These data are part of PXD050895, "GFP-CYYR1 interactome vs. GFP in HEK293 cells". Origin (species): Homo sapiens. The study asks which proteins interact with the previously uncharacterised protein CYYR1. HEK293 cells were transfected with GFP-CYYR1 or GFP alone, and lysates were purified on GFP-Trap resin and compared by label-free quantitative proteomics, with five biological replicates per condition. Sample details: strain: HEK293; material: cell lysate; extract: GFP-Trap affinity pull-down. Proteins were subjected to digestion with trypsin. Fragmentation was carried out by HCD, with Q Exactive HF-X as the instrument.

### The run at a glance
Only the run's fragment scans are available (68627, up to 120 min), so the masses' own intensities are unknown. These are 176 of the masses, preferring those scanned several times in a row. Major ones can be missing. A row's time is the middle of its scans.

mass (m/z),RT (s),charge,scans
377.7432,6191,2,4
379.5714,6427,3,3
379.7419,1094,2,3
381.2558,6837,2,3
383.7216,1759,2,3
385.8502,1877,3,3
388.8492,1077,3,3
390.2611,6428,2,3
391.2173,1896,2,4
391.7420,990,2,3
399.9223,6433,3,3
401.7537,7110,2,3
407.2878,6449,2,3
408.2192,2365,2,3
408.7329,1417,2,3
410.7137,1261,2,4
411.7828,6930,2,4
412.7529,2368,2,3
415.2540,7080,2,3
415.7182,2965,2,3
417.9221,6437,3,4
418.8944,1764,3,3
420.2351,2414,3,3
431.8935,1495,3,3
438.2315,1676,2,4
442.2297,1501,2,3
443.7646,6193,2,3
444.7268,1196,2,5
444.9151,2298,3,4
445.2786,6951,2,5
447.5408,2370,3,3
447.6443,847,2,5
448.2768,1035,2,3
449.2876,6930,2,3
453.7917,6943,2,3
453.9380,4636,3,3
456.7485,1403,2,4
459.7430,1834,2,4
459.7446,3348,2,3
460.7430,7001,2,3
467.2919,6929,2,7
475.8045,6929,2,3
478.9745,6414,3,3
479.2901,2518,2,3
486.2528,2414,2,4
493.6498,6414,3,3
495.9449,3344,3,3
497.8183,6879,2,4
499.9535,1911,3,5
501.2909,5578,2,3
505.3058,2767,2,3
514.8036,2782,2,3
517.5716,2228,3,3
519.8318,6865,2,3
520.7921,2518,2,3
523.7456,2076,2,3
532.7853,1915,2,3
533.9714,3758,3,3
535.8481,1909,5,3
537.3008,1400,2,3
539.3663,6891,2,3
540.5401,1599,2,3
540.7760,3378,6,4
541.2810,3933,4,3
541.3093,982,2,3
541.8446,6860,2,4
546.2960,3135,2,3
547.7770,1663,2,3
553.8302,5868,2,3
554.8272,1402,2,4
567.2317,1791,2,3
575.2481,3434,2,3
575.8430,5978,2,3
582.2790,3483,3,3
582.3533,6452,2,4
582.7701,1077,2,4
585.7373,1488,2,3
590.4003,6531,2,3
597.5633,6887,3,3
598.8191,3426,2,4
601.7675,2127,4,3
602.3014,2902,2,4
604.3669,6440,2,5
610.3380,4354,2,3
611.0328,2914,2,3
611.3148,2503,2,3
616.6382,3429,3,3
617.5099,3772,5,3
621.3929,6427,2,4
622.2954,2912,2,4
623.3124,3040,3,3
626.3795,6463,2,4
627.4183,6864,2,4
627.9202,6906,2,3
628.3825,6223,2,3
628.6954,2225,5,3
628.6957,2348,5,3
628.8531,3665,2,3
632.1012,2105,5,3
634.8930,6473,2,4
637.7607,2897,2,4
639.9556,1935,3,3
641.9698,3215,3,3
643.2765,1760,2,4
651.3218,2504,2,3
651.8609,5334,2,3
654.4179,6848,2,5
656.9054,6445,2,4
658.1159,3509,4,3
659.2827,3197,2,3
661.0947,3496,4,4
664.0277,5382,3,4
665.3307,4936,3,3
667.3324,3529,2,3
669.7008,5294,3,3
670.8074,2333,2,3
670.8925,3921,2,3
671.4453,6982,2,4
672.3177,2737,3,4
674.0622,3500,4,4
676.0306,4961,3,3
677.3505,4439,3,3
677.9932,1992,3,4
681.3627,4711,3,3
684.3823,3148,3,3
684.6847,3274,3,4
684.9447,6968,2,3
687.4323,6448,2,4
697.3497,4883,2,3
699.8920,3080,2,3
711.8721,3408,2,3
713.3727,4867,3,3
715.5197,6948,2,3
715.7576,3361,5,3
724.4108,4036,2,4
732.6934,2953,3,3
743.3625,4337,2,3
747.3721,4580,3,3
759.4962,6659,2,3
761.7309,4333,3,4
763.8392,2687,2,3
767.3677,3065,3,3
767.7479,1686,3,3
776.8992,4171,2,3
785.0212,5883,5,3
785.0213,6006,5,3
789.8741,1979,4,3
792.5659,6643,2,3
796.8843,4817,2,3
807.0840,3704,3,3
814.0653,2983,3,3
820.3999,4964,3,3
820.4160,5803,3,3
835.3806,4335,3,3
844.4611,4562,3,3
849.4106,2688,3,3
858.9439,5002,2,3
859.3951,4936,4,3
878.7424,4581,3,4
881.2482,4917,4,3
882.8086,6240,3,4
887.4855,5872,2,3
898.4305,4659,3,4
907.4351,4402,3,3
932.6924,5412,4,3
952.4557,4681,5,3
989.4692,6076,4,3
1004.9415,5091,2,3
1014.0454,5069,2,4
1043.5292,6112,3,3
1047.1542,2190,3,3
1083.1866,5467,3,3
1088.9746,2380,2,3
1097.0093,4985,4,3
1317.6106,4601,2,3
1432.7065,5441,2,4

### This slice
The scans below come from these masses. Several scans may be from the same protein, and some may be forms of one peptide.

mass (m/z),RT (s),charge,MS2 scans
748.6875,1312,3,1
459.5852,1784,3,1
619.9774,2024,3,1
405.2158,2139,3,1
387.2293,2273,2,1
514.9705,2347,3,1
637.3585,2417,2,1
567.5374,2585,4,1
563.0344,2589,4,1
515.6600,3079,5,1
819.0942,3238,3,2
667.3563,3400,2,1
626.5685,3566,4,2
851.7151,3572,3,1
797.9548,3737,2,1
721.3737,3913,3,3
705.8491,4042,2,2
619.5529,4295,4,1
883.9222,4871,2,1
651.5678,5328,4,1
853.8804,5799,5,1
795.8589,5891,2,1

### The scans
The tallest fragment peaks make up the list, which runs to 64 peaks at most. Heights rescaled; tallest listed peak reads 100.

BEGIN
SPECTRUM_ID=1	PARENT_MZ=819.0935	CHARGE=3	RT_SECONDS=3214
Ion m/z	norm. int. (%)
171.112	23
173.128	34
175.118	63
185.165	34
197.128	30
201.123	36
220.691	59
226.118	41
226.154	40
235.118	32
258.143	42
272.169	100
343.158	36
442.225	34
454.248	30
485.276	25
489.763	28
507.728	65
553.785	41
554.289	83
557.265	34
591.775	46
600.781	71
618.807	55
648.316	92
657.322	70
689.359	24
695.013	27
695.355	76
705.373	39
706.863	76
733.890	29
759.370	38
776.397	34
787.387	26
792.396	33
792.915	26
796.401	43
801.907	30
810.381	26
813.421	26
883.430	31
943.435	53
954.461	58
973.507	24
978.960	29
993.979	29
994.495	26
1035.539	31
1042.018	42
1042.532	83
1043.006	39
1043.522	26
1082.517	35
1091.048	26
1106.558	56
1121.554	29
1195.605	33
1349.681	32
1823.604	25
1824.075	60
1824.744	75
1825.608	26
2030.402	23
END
Peak identities: y(6) at 759.370, y(9) at 1106.558, y(9) 2+ at 553.785, b(8) 2+ at 454.248, b(9) 2+ at 489.763, b(10) 2+ at 554.289, b(11) 2+ at 618.807, b(12) at 1349.681, b(14) 2+ at 792.396, b(19) 2+ at 1091.048, y(2)-NH3 at 258.143, b(7)-H2O at 776.397, b(19)-NH3 2+ at 1082.517, parent-NH3 3+ at 813.421
Plausible peptides:
1. HRLVNACLAEELPHIHAFEQK (fairly high)
Protein: BolA-like protein 2 (BOLA2, Q9H3K6)

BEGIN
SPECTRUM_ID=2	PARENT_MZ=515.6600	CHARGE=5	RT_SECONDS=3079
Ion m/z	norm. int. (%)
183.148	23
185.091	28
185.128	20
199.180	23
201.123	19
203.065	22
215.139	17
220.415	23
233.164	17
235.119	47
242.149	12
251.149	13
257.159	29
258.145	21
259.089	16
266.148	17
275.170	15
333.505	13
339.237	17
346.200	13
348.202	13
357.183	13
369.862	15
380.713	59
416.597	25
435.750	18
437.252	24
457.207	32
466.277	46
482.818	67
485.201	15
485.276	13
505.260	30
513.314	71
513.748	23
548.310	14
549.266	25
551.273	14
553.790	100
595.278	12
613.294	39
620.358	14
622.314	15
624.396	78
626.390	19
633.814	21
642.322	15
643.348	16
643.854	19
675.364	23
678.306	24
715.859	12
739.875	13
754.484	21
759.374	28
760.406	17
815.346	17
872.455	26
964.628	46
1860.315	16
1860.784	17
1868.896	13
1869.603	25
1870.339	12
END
Against scan 1, the neutral mass is about 119.00 Da heavier. Shared peaks include scan 1's y(6) and y(9) 2+. Shifted by that mass, divided by the ion's charge: that scan's b(8) 2+ to 513.748, b(9) 2+ to 549.266, b(11) 2+ to 678.306.
Peak identities: y(2) at 275.170, y(4) at 551.273, y(5) at 622.314, y(6) at 759.374, y(7) at 872.455, y(8) 2+ at 505.260, y(9) 2+ at 553.790, b(5) at 620.358, b(6) 2+ at 346.200, b(7) 2+ at 457.207, b(8) 2+ at 513.748, b(9) 2+ at 549.266, b(11) 2+ at 678.306, y(2)-H2O at 257.159, y(2)-NH3 at 258.145, internal LPH at 348.202
Plausible peptides:
1. HRLVNAC[+119.0041]LAEELPHIHAFEQK (fairly high)
Protein: BolA-like protein 2 (BOLA2, Q9H3K6)

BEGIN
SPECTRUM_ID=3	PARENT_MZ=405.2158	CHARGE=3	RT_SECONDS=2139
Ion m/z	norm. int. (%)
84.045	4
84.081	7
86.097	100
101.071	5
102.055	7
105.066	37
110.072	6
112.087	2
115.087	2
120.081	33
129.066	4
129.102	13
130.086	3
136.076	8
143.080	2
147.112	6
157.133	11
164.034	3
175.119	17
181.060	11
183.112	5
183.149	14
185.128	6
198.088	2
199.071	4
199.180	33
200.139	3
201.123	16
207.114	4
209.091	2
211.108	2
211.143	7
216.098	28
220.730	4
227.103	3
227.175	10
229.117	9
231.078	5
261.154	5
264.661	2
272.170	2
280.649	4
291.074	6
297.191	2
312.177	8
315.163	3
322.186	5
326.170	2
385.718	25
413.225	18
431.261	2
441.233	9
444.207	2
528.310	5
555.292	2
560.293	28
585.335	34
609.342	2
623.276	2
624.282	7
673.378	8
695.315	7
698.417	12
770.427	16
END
Peak identities: y(1) at 175.119, y(2) at 312.177, y(3) at 413.225, y(3) 2+ at 207.114, y(4) at 560.293, y(4) 2+ at 280.649, y(5) at 673.378, y(6) at 770.427, y(6) 2+ at 385.718, b(2) at 216.098, b(3) at 315.163, b(4) at 444.207, y(7)-H2O 2+ at 441.233, y(9)-NH3 2+ at 555.292, b(2)-H2O at 198.088, b(2)-NH3 at 199.071, internal PL-CO at 183.149, internal VE-CO at 201.123, internal EP-H2O at 209.091, internal VE-H2O at 211.108, internal PL at 211.143, internal EP at 227.103, internal VE at 229.117, internal VEP at 326.170, Imm-E-H2O at 84.045, Imm-L/I at 86.097, Imm-Q at 101.071, Imm-E at 102.055, Imm-H at 110.072, Imm-R-NH3 at 112.087, Imm-F at 120.081
Plausible peptides:
1. SQVEPLFTHR (high)
Protein: Integrator complex assembly factor WDR73 (WDR73, Q6P4I2)

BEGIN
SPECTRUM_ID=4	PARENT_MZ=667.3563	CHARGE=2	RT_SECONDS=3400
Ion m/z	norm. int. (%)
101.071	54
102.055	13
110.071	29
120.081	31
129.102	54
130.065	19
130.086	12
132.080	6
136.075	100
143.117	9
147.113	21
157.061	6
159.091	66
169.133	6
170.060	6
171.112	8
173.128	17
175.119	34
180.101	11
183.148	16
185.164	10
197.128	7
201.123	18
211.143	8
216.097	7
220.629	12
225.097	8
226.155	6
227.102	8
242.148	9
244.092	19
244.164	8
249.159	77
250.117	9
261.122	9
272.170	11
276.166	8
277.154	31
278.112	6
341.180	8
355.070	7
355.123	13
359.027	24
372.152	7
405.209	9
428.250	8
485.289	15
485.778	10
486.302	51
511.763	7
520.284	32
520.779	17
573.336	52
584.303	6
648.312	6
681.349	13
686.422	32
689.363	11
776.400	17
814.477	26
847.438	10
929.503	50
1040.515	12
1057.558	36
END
Peak identities: y(1) at 175.119, y(2) at 276.166, y(4) at 486.302, y(5) at 573.336, y(6) at 686.422, y(7) at 814.477, y(8) at 929.503, y(9) at 1057.558, b(2) at 277.154, b(3) at 405.209, y(9)-H2O 2+ at 520.284, a(2) at 249.159, internal LS-CO at 173.128, internal PL-CO at 183.148, internal LS at 201.123, internal PL at 211.143, internal QD-CO at 216.097, internal LQ at 242.148, internal QD at 244.092, internal QDQ at 372.152, Imm-Q at 101.071, Imm-Y at 136.075
Plausible peptides:
1. YLQDQLSPLTR (high)
Protein: TNFAIP3-interacting protein 1 (TNIP1, Q15025)

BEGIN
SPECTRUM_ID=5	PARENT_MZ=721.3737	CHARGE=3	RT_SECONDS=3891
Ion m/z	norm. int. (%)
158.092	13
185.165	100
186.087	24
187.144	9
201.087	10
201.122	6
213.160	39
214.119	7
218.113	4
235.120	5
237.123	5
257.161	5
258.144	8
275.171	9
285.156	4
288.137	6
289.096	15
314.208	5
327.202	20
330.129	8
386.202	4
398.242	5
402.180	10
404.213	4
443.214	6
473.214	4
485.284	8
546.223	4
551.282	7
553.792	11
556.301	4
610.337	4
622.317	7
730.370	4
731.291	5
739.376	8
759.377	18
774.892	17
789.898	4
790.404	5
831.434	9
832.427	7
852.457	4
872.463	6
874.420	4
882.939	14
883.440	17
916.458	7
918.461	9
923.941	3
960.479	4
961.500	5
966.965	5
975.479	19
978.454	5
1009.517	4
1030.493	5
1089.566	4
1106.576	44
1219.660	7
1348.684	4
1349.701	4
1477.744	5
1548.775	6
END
Against scan 1, the neutral mass is about 293.16 Da lighter. Recurring here: that scan's y(6), y(9) and y(9) 2+.
Peak identities: y(2) at 275.171, y(3) at 404.213, y(4) at 551.282, y(5) at 622.317, y(6) at 759.377, y(7) at 872.463, y(8) at 1009.517, y(9) at 1106.576, y(9) 2+ at 553.792, y(10) at 1219.660, y(10) 2+ at 610.337, y(12) at 1477.744, y(12) 2+ at 739.376, y(13) at 1548.775, y(13) 2+ at 774.892, y(14) 2+ at 831.434, y(15) 2+ at 882.939, y(16) 2+ at 918.461, y(17) 2+ at 975.479, b(2) at 213.160, b(3) at 327.202, b(4) at 398.242, y(2)-H2O at 257.161, y(2)-NH3 at 258.144, y(3)-H2O at 386.202, y(12)-H2O 2+ at 730.370, y(15)-NH3 2+ at 874.420, y(17)-NH3 2+ at 966.965, a(2) at 185.165, internal NA-CO at 158.092, internal NA at 186.087, internal AE at 201.087, internal VN at 214.119, internal PH at 235.120, internal VNA at 285.156, internal ACL at 288.137, internal NAC at 289.096, internal AEE at 330.129, internal NACL at 402.180, internal LAEE at 443.214, internal PHIHA at 556.301, y(15) 2+ iso1 at 883.440
Plausible peptides:
1. LVNACLAEELPHIHAFEQK (high)
Protein: BolA-like protein 2 (BOLA2, Q9H3K6)

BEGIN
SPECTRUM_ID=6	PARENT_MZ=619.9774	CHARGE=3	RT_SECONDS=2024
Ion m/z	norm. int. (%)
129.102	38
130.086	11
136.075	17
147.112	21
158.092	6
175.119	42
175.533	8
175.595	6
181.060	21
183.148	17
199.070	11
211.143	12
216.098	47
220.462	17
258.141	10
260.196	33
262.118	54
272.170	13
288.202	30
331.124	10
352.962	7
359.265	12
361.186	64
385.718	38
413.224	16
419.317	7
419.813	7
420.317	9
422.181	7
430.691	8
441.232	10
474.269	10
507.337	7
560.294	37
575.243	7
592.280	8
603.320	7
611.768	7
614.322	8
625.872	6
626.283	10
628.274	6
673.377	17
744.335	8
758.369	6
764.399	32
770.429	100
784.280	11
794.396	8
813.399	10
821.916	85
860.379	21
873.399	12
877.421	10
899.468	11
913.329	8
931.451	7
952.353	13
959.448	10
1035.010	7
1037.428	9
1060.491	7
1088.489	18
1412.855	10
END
Compared with scan 3, the neutral mass is about 644.28 Da heavier. The peaks in common include scan 3's b(2), y(1), y(3), y(4), y(5), y(6) and y(6) 2+. Shifted by that mass: that scan's b(3) to 959.448 (b(9) here), b(4) to 1088.489 (b(10) here).
Peak identities: y(1) at 175.119, y(3) at 413.224, y(4) at 560.294, y(5) at 673.377, y(6) at 770.429, y(6) 2+ at 385.718, y(7) at 899.468, y(13) 2+ at 764.399, y(14) 2+ at 821.916, b(2) at 216.098, b(3) at 331.124, b(8) at 860.379, b(8) 2+ at 430.691, b(9) at 959.448, b(10) at 1088.489, y(1)-NH3 at 158.092, y(7)-H2O 2+ at 441.232, y(14)-NH3 2+ at 813.399, b(2)-NH3 at 199.070, b(8)-NH3 2+ at 422.181, a(9) at 931.451, internal PL-CO at 183.148, internal PL at 211.143
Plausible peptides:
1. SQDGTRSQVEPLFTHR (high)
Protein: Integrator complex assembly factor WDR73 (WDR73, Q6P4I2)

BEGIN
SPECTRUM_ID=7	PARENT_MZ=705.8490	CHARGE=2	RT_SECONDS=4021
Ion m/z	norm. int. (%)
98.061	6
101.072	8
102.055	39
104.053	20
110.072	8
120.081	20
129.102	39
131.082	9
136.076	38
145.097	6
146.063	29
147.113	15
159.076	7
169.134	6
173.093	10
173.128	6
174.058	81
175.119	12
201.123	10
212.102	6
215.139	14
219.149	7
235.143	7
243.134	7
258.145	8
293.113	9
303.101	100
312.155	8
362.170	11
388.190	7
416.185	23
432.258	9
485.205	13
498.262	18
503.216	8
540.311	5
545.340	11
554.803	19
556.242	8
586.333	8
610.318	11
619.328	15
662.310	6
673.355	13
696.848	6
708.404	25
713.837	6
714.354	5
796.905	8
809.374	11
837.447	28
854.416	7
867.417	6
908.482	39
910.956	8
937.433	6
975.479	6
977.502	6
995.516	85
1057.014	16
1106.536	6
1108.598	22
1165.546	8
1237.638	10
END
Peak identities: y(1) at 147.113, y(3) at 432.258, y(4) at 545.340, y(5) at 708.404, y(6) at 837.447, y(7) at 908.482, y(8) at 995.516, y(8) 2+ at 498.262, y(9) at 1108.598, y(9) 2+ at 554.803, y(10) at 1237.638, y(10) 2+ at 619.328, b(1) at 174.058, b(2) at 303.101, b(3) at 416.185, b(4) at 503.216, y(1)-H2O at 129.102, y(2)-H2O at 258.145, y(8)-H2O at 977.502, y(10)-H2O 2+ at 610.318, b(4)-H2O at 485.205, b(5)-H2O at 556.242, a(1) at 146.063, a(3) at 388.190, parent-H2O 2+ at 696.848, internal SA-CO at 131.082, internal SA at 159.076, internal LS-CO at 173.128, internal LS at 201.123, internal EL-CO at 215.139, internal EL at 243.134, internal EY at 293.113, Imm-E at 102.055, Imm-M at 104.053, Imm-Y at 136.076
Plausible peptides:
1. [+42.0106]-MELSAEYLREK (high)
Protein: BolA-like protein 2 (BOLA2, Q9H3K6)

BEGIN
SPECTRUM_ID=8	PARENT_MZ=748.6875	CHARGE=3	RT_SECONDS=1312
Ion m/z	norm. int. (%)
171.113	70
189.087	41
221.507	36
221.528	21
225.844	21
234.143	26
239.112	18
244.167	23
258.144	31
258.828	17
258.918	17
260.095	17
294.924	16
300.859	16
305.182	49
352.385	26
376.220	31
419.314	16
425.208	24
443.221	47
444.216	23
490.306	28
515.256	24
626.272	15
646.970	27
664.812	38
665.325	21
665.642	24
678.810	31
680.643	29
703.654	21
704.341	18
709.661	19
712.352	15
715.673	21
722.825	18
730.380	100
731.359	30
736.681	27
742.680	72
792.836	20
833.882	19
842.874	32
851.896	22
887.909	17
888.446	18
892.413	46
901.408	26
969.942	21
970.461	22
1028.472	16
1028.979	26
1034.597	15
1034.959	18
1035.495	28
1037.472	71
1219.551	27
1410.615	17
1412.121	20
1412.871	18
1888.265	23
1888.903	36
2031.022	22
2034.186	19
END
Peak identities: y(4) at 443.221, y(7) at 730.380, y(9) at 888.446, y(21) 2+ at 1037.472, b(2) at 171.113, b(3) at 258.144, b(13) at 1219.551, b(14) 2+ at 678.810, b(18) 2+ at 851.896, b(19) 2+ at 901.408, b(20) 2+ at 969.942, y(4)-H2O at 425.208, y(7)-H2O at 712.352, y(21)-H2O 2+ at 1028.472, y(21)-NH3 2+ at 1028.979, b(18)-H2O 2+ at 842.874, b(19)-H2O 2+ at 892.413, parent-H2O 3+ at 742.680
Plausible peptides:
1. AVSSSSERGSSPSHSATSVHTSV (fairly high)
Protein: Phosphatidylinositol-3-phosphate phosphatase MTMR1 (MTMR1, Q13613)

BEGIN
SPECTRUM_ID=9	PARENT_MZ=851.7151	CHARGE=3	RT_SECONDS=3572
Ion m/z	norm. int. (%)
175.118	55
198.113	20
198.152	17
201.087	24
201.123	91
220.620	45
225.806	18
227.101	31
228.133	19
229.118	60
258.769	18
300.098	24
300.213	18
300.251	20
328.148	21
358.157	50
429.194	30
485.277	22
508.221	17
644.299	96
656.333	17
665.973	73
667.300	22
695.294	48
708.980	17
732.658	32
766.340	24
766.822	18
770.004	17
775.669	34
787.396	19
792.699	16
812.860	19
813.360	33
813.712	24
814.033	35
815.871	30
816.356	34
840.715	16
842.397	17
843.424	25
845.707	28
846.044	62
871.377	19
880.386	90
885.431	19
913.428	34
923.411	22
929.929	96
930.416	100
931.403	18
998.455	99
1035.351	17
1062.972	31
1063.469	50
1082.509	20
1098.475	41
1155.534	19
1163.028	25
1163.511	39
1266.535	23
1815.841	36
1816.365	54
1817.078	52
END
Peak identities: y(1) at 175.118, y(11) 2+ at 644.299, y(13) 2+ at 766.340, y(14) 2+ at 815.871, y(15) 2+ at 880.386, y(16) 2+ at 929.929, y(17) 2+ at 998.455, y(18) 2+ at 1062.972, y(19) 2+ at 1098.475, y(19) 3+ at 732.658, y(20) 2+ at 1163.028, b(2) at 229.118, b(3) at 358.157, b(4) at 429.194, b(6) at 695.294, b(8) at 923.411, b(11) at 1266.535, y(15)-H2O 2+ at 871.377, a(2) at 201.123, a(6) at 667.300, parent-H2O 3+ at 845.707, parent-NH3 3+ at 846.044, internal EA at 201.087, internal LN at 228.133, y(18) 2+ iso1 at 1063.469
Plausible peptides:
1. DLEAEHVEVEDTTLNRCSCSFR (fairly high)
Protein: BolA-like protein 2 (BOLA2, Q9H3K6)

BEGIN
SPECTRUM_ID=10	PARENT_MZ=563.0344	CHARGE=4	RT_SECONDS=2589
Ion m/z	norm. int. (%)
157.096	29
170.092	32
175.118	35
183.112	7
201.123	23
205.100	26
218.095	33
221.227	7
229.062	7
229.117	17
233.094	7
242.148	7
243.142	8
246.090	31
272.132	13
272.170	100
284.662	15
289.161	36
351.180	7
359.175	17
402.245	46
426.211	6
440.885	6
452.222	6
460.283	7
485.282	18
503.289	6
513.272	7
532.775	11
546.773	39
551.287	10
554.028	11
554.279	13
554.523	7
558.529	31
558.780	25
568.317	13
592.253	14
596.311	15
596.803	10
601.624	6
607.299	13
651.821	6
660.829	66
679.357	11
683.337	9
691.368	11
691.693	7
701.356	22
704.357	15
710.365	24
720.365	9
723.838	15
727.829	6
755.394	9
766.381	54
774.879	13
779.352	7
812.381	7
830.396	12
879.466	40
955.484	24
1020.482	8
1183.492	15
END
Peak identities: y(1) at 175.118, y(2) at 289.161, y(3) at 402.245, y(4) at 485.282, y(4) 2+ at 243.142, y(6) at 701.356, y(6) 2+ at 351.180, y(7) at 830.396, y(14) 2+ at 812.381, b(2) at 242.148, b(4) at 513.272, b(6) at 755.394, b(8) at 955.484, b(9) 2+ at 546.773, b(10) 2+ at 596.311, b(11) 2+ at 660.829, b(11) 3+ at 440.885, b(12) 2+ at 710.365, b(13) 2+ at 774.879, y(2)-NH3 at 272.132, y(5)-H2O at 568.317, y(5)-H2O 2+ at 284.662, y(6)-H2O at 683.337, b(11)-H2O 2+ at 651.821, b(13)-NH3 2+ at 766.381, parent-H2O 4+ at 558.529, parent-NH3 4+ at 558.780, internal DL-CO at 201.123, internal DL at 229.117
Plausible peptides:
1. LQRDLEAEHVEVEDTT[-18.0106]LNR (low)
2. LQRDLEAEHVEVEDT[-18.0106]TLNR (very low)
3. LQRDLEAEHVEVED[-18.0106]TTLNR (very low)
The doubt is over which residue is modified.
Protein: BolA-like protein 2 (BOLA2, Q9H3K6)

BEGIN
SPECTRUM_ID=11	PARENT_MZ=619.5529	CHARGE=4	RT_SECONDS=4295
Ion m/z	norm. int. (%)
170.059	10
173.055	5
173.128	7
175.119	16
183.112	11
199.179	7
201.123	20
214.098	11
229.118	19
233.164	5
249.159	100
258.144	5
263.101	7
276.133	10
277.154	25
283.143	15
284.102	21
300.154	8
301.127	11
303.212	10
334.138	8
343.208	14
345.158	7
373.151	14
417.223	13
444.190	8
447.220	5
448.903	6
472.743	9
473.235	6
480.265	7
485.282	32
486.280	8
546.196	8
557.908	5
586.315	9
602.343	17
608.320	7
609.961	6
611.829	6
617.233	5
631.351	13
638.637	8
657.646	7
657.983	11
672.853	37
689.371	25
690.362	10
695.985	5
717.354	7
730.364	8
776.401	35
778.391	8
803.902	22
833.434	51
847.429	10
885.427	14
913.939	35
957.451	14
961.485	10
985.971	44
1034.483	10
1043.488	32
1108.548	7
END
Peak identities: y(1) at 175.119, y(4) at 602.343, y(5) at 717.354, y(10) 2+ at 672.853, y(10) 3+ at 448.903, y(11) 2+ at 730.364, y(12) 2+ at 803.902, y(13) 2+ at 885.427, y(14) 2+ at 913.939, y(15) 2+ at 957.451, y(15) 3+ at 638.637, y(16) 2+ at 985.971, y(16) 3+ at 657.646, y(17) 2+ at 1043.488, y(17) 3+ at 695.985, b(2) at 277.154, y(17)-H2O 2+ at 1034.483, a(2) at 249.159, internal DG at 173.055, internal LD-CO at 201.123, internal LD at 229.118, internal KE at 258.144, internal FD at 263.101, y(16) 3+ iso1 at 657.983
Plausible peptides:
1. YILDGSGYFDVRDKEDQWIR (high)
Protein: Acireductone dioxygenase (ADI1, Q9BV57)

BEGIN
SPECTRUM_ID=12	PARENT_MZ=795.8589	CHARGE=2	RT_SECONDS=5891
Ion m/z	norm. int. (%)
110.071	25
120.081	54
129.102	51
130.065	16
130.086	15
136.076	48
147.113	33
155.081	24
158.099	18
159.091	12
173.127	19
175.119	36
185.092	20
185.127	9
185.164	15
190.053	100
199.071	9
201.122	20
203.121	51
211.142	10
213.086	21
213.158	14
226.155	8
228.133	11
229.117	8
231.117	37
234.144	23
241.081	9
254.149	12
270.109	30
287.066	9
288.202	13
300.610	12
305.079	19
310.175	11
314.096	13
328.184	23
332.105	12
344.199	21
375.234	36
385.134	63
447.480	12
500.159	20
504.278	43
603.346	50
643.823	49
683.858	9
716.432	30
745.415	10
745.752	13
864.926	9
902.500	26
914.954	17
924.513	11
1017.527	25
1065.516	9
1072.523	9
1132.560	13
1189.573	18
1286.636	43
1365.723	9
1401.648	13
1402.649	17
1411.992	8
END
Peak identities: y(1) at 175.119, y(2) at 288.202, y(3) at 375.234, y(4) at 504.278, y(5) at 603.346, y(6) at 716.432, y(7) at 902.500, y(8) at 1017.527, y(9) at 1132.560, y(10) at 1189.573, y(11) at 1286.636, y(11) 2+ at 643.823, y(12) at 1401.648, b(1) at 190.053, b(2) at 305.079, b(2)-CH4SO at 241.081, b(2)-H2O at 287.066, internal DPG at 270.109, internal DPGD at 385.134, Imm-W at 159.091, y(12) iso1 at 1402.649
Plausible peptides:
1. [+42.0106]-M[+15.9949]DPGDDWLVESLR (high)
Protein: Integrator complex assembly factor WDR73 (WDR73, Q6P4I2)

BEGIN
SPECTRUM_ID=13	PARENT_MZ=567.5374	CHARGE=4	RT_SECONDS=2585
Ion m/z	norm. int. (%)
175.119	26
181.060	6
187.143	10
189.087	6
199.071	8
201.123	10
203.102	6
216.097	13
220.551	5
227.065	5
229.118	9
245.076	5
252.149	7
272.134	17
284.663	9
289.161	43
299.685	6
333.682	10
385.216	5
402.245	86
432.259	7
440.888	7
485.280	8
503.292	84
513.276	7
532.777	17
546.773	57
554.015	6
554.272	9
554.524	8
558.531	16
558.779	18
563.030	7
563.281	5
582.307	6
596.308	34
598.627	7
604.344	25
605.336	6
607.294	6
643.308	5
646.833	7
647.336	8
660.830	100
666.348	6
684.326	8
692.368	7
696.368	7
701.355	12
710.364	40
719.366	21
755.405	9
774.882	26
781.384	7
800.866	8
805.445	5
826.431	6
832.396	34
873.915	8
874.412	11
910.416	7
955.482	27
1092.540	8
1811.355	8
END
Peak identities: y(1) at 175.119, y(2) at 289.161, y(3) at 402.245, y(4) at 503.292, y(4) 2+ at 252.149, y(5) at 604.344, y(6) at 719.366, b(4) at 513.276, b(6) at 755.405, b(8) at 955.482, b(9) at 1092.540, b(9) 2+ at 546.773, b(10) 2+ at 596.308, b(11) 2+ at 660.830, b(11) 3+ at 440.888, b(12) 2+ at 710.364, b(13) 2+ at 774.882, b(14) 2+ at 832.396, y(2)-NH3 at 272.134, y(3)-NH3 at 385.216, y(4)-H2O at 485.280, y(6)-H2O at 701.355, b(15)-H2O 2+ at 873.915, b(15)-NH3 2+ at 874.412, parent-H2O 4+ at 563.030, parent-NH3 4+ at 563.281, internal DL-CO at 201.123, internal TT at 203.102, internal ED-H2O at 227.065, internal DL at 229.118, internal ED at 245.076
Plausible peptides:
1. LQRDLEAEHVEVEDTTLNR (high)
Protein: BolA-like protein 2 (BOLA2, Q9H3K6)

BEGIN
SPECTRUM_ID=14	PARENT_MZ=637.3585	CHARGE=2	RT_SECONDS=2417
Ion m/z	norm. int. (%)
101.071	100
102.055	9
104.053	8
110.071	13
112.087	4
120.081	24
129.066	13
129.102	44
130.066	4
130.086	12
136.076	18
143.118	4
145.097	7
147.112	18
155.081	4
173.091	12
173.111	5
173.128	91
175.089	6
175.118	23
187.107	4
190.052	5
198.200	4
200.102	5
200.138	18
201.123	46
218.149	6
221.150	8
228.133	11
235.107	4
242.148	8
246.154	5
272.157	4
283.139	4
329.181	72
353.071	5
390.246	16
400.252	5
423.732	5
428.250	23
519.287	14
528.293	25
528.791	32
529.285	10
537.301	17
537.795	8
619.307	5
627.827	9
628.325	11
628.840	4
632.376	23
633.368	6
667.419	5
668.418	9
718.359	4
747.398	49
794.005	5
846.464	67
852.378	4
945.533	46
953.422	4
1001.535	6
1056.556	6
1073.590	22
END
Peak identities: y(1) at 147.112, y(3) at 390.246, y(4) at 519.287, y(5) at 632.376, y(6) at 747.398, y(7) at 846.464, y(7) 2+ at 423.732, y(8) at 945.533, y(9) at 1073.590, y(9) 2+ at 537.301, b(2) at 201.123, b(3) at 329.181, b(4) at 428.250, y(1)-H2O at 129.102, y(1)-NH3 at 130.086, y(9)-NH3 at 1056.556, y(9)-H2O 2+ at 528.293, y(9)-NH3 2+ at 528.791, a(2) at 173.128, a(4) at 400.252, parent-NH3 2+ at 628.840, internal QV-CO at 200.138, internal QV at 228.133, internal LQ at 242.148, Imm-Q at 101.071, Imm-E at 102.055, Imm-R-NH3 at 112.087
Plausible peptides:
1. SLQVVDLESRK (high)
Protein: Integrator complex assembly factor WDR73 (WDR73, Q6P4I2)

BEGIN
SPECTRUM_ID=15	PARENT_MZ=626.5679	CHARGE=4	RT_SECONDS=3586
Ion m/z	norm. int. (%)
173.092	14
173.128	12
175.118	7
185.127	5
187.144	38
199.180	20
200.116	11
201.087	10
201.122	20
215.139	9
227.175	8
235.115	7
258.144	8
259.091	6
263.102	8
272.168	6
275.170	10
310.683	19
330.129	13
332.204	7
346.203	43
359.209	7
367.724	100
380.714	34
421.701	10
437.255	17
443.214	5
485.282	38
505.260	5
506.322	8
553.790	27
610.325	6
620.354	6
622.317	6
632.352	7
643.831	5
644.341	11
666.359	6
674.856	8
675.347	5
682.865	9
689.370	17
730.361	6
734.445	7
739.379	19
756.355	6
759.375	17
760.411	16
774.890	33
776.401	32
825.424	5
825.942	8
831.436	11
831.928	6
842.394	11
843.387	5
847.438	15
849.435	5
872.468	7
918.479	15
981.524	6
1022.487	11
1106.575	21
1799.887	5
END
Relative to scan 1, the neutral mass is about 47.98 Da heavier. Recurring here: that scan's y(6), y(9) and y(9) 2+.
Peak identities: y(2) at 275.170, y(5) at 622.317, y(6) at 759.375, y(7) at 872.468, y(8) 2+ at 505.260, y(9) at 1106.575, y(9) 2+ at 553.790, y(10) 2+ at 610.325, y(11) 2+ at 674.856, y(12) 2+ at 739.379, y(13) 2+ at 774.890, y(14) 2+ at 831.436, b(4) at 506.322, b(5) at 620.354, b(5) 2+ at 310.683, b(6) 2+ at 346.203, b(7) at 842.394, b(7) 2+ at 421.701, y(2)-NH3 at 258.144, y(12)-H2O 2+ at 730.361, internal AEE at 330.129, internal LAEE at 443.214
Plausible peptides:
1. HRLVNAC[+47.9847]LAEELPHIHAFEQK (fairly high)
Protein: BolA-like protein 2 (BOLA2, Q9H3K6)

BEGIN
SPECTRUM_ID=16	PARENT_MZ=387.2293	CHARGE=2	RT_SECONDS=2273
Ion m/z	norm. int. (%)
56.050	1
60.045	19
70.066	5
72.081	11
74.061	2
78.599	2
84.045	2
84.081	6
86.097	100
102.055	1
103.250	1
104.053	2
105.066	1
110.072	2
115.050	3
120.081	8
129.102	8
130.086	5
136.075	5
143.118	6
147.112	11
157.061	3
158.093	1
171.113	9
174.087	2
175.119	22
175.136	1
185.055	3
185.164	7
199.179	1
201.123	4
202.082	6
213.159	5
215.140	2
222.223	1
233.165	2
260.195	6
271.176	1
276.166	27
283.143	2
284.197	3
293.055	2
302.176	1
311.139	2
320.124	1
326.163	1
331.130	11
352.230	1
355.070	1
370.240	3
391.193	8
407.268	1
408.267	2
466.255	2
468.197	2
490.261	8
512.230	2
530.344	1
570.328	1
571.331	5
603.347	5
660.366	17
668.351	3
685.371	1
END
Peak identities: y(1) at 175.119, y(2) at 276.166, y(3) at 391.193, y(4) at 490.261, y(5) at 603.347, y(5) 2+ at 302.176, y(6) at 660.366, b(2) at 171.113, b(3) at 284.197, y(1)-NH3 at 158.093, a(2) at 143.118, internal LV-CO at 185.164, internal LV at 213.159, Imm-V at 72.081, Imm-T at 74.061, Imm-L/I at 86.097
Plausible peptides:
1. LGLVDTR (high)
Protein: Integrator complex assembly factor WDR73 (WDR73, Q6P4I2)

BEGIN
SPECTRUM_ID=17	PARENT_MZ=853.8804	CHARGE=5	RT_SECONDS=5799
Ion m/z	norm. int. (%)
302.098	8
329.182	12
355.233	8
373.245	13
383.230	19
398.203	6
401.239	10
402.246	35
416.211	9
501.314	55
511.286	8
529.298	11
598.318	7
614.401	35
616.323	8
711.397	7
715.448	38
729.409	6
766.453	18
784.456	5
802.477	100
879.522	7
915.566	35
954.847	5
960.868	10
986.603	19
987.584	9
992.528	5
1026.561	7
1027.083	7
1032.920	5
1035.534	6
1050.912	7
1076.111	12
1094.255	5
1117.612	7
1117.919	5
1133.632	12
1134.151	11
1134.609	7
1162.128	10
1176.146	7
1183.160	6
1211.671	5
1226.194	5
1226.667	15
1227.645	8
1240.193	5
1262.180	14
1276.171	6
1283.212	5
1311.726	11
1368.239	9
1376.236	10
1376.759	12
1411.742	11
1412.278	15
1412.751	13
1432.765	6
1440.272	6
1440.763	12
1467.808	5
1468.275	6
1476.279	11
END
Peak identities: y(3) at 402.246, y(4) at 501.314, y(5) at 614.401, y(6) at 715.448, y(7) at 802.477, y(8) at 915.566, y(9) at 986.603, y(22) 2+ at 1183.160, b(4) at 401.239, b(5) at 529.298, b(6) at 616.323, b(7) at 729.409, b(30) 3+ at 1050.912, b(32) 3+ at 1117.612, y(7)-H2O at 784.456, b(4)-H2O at 383.230, b(5)-H2O at 511.286, b(6)-H2O at 598.318, b(7)-H2O at 711.397, a(4) at 373.245, internal DGE at 302.098, internal SIQ at 329.182, internal SSIQ at 416.211
Plausible peptides:
1. ISSIQSIVPALEIANAHRKPLVIIAEDVDGEALSTLVLNR (fairly high)
Protein: 60 kDa heat shock protein, mitochondrial (HSPD1, P10809)

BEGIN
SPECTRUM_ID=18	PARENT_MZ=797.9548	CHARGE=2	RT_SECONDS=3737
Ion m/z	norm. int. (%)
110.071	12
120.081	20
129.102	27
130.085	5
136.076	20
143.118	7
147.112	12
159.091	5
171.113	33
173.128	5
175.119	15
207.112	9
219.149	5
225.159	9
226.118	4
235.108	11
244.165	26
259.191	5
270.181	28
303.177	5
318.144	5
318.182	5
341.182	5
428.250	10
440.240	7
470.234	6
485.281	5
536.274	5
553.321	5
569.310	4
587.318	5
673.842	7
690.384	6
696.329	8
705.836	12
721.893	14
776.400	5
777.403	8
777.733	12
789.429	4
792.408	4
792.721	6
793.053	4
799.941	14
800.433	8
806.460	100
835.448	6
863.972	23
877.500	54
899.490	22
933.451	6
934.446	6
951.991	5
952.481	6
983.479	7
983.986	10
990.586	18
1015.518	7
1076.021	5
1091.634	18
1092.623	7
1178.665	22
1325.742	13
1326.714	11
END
Peak identities: y(1) at 175.119, y(3) at 303.177, y(4) at 440.240, y(5) at 553.321, y(8) at 806.460, y(9) at 877.500, y(10) at 990.586, y(11) at 1091.634, y(12) at 1178.665, y(13) at 1325.742, b(2) at 171.113, b(3) at 270.181, b(6)-H2O at 587.318, a(2) at 143.118, internal FS-CO at 207.112, internal APG at 226.118, internal FS at 235.108, internal AVF at 318.182, Imm-H at 110.071, Imm-F at 120.081
Plausible peptides:
1. VAVFSTLAPGVLHGAR (high)
Protein: Integrator complex assembly factor WDR73 (WDR73, Q6P4I2)

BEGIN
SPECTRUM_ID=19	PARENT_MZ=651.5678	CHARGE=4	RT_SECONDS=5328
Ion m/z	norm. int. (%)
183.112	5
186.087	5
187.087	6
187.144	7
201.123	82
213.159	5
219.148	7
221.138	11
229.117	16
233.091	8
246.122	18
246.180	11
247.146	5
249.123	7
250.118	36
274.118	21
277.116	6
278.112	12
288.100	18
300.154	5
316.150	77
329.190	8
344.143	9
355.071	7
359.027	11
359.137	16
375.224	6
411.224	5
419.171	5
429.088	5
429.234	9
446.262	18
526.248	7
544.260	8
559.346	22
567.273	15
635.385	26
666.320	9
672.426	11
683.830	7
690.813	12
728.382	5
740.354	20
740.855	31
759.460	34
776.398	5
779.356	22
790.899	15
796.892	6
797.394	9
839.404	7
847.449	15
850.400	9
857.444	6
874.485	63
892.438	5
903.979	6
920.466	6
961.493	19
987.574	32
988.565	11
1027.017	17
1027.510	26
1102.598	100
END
Peak identities: y(6) at 779.356, y(7) at 892.438, y(11) 2+ at 683.830, y(13) 2+ at 790.899, y(14) 2+ at 847.449, y(15) 2+ at 903.979, y(17) 2+ at 1027.017, b(2) at 278.112, b(16) 2+ at 961.493, a(2) at 250.118, y(17) 2+ iso1 at 1027.510
Plausible peptides:
1. NYSWMDIITICKDKLPNYEEK (fairly high)
Protein: Acireductone dioxygenase (ADI1, Q9BV57)
Likely interfering peptide: SLDLDSIIAEVK, charge 2, m/z 651.86; its peaks: b(2) at 201.123, y(2) at 246.180, b(3) at 316.150, y(3) at 375.224, b(4) at 429.234, y(4) at 446.262, b(5) at 544.260, y(5) at 559.346, y(6) at 672.426, y(7) at 759.460, y(8) at 874.485, y(9) at 987.574, y(10) at 1102.598

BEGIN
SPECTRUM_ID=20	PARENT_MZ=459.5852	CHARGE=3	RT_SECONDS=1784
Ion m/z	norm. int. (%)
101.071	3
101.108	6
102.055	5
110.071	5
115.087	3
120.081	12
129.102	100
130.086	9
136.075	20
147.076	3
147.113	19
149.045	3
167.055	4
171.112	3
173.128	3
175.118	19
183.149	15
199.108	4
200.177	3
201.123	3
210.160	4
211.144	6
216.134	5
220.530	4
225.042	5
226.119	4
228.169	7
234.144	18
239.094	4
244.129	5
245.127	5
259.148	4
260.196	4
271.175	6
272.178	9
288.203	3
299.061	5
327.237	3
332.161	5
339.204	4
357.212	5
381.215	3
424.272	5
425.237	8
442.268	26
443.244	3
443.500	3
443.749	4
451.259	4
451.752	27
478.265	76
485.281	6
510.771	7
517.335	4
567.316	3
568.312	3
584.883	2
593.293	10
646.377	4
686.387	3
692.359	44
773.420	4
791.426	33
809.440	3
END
Peak identities: y(1) at 147.113, y(2) at 260.196, y(4) at 517.335, y(5) at 646.377, y(6) at 809.440, y(8) 2+ at 510.771, y(9) 2+ at 567.316, b(2) at 244.129, b(3) at 357.212, b(5) at 568.312, y(1)-H2O at 129.102, y(1)-NH3 at 130.086, y(6)-H2O at 791.426, b(2)-H2O at 226.119, b(3)-H2O at 339.204, a(2) at 216.134, Imm-K at 101.108, Imm-E at 102.055, Imm-Y at 136.075
Plausible peptides:
1. DKLPNYEEKIK (high)
Protein: Acireductone dioxygenase (ADI1, Q9BV57)
Likely interfering peptide: KVVDPFSK, charge 2, m/z 460.27; its peaks: b(2) at 228.169, y(2) at 234.144, b(3) at 327.237, y(3) at 381.215, b(4) at 442.268, y(4) at 478.265, y(5) at 593.293, b(6) at 686.387, y(6) at 692.359, b(7) at 773.420

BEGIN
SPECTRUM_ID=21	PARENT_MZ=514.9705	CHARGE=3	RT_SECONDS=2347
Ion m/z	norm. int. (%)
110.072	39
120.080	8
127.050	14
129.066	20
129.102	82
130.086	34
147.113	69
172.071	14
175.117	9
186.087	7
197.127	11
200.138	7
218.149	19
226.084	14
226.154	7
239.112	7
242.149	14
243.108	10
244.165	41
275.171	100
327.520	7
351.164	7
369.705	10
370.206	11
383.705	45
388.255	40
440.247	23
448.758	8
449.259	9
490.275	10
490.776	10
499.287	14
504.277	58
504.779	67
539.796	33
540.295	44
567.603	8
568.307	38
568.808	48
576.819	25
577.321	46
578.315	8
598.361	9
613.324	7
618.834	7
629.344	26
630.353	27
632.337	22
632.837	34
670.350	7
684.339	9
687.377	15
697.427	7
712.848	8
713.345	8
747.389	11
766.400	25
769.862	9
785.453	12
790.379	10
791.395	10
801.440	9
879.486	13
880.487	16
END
Against scan 14, this peptide measures about 269.19 Da heavier. Shared peaks include that scan's y(1) and y(6). Moved by the same mass: that scan's b(3) to 598.361 (b(5) here), b(4) to 697.427 (b(6) here).
Peak identities: y(1) at 147.113, y(6) at 747.389, b(5) at 598.361, b(6) at 697.427, b(10) 2+ at 577.321, y(1)-H2O at 129.102, y(1)-NH3 at 130.086, b(10)-NH3 2+ at 568.808
Plausible peptides:
1. LRSLQVVDLESRK (fairly high)
Protein: Integrator complex assembly factor WDR73 (WDR73, Q6P4I2)

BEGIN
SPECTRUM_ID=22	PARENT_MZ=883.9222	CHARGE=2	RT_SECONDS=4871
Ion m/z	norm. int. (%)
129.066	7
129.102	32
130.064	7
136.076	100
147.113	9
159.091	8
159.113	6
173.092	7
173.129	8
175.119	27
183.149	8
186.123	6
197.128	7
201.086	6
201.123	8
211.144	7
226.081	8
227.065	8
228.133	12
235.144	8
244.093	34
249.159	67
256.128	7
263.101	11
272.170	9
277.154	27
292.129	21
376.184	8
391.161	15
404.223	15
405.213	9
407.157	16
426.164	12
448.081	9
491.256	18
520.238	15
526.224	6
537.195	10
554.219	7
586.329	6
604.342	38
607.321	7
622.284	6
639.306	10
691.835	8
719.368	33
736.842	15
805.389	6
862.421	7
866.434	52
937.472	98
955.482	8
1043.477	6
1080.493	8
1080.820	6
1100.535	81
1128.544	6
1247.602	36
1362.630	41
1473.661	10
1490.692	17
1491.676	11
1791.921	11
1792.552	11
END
Peak identities: y(1) at 175.119, y(4) at 404.223, y(5) at 491.256, y(6) at 604.342, y(7) at 719.368, y(8) at 866.434, y(9) at 937.472, y(10) at 1100.535, y(11) at 1247.602, y(12) at 1362.630, y(13) at 1490.692, b(2) at 277.154, b(3) at 405.213, b(4) at 520.238, b(13) at 1491.676, y(6)-H2O at 586.329, y(13)-H2O 2+ at 736.842, b(13)-H2O at 1473.661, a(2) at 249.159, internal GA at 129.066, internal AT at 173.092, internal LS-CO at 173.129, internal LS at 201.123, internal QD at 244.093, internal DF at 263.101, internal YQ at 292.129, internal FDL at 376.184, internal QDF at 391.161, internal YQD at 407.157, internal DFY at 426.164, Imm-Y at 136.076
Plausible peptides:
1. LYQDFYAFDLSGATR (high)
Protein: Integrator complex assembly factor WDR73 (WDR73, Q6P4I2)

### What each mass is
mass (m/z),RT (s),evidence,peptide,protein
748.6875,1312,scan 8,AVSSSSERGSSPSHSATSVHTSV,MTMR1
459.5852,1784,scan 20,DKLPNYEEKIK,ADI1
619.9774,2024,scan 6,SQDGTRSQVEPLFTHR,WDR73
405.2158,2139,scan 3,SQVEPLFTHR,WDR73
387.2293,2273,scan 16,LGLVDTR,WDR73
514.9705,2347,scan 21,LRSLQVVDLESRK,WDR73
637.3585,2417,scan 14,SLQVVDLESRK,WDR73
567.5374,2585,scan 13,LQRDLEAEHVEVEDTTLNR,BOLA2
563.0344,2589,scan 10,LQRDLEAEHVEVEDTT[-18.0106]LNR (site uncertain),BOLA2
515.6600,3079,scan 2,HRLVNAC[+119.0041]LAEELPHIHAFEQK,BOLA2
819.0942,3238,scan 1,HRLVNACLAEELPHIHAFEQK,BOLA2
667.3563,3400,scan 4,YLQDQLSPLTR,TNIP1
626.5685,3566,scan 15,HRLVNAC[+47.9847]LAEELPHIHAFEQK,BOLA2
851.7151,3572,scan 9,DLEAEHVEVEDTTLNRCSCSFR,BOLA2
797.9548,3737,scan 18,VAVFSTLAPGVLHGAR,WDR73
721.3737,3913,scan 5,LVNACLAEELPHIHAFEQK,BOLA2
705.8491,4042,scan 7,[+42.0106]-MELSAEYLREK,BOLA2
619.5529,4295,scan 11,YILDGSGYFDVRDKEDQWIR,ADI1
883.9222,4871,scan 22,LYQDFYAFDLSGATR,WDR73
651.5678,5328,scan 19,NYSWMDIITICKDKLPNYEEK,ADI1
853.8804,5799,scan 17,ISSIQSIVPALEIANAHRKPLVIIAEDVDGEALSTLVLNR,HSPD1
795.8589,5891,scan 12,[+42.0106]-M[+15.9949]DPGDDWLVESLR,WDR73

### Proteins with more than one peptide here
- Scans 1, 2, 5, 7, 9, 10, 13 and 15: 5 peptides of BolA-like protein 2 (BOLA2, Q9H3K6). These scans cover residues 1-36 and 53-73 of its 86 residues.
- Scans 3, 6, 12, 14, 16, 18, 21 and 22: 8 peptides of Integrator complex assembly factor WDR73 (WDR73, Q6P4I2). These scans cover residues 1-28, 139-167, 200-206 and 313-328 of its 378 residues.
- Scans 11, 19 and 20: 3 peptides of Acireductone dioxygenase (ADI1, Q9BV57). These scans cover residues 60-82 and 97-116 of its 179 residues.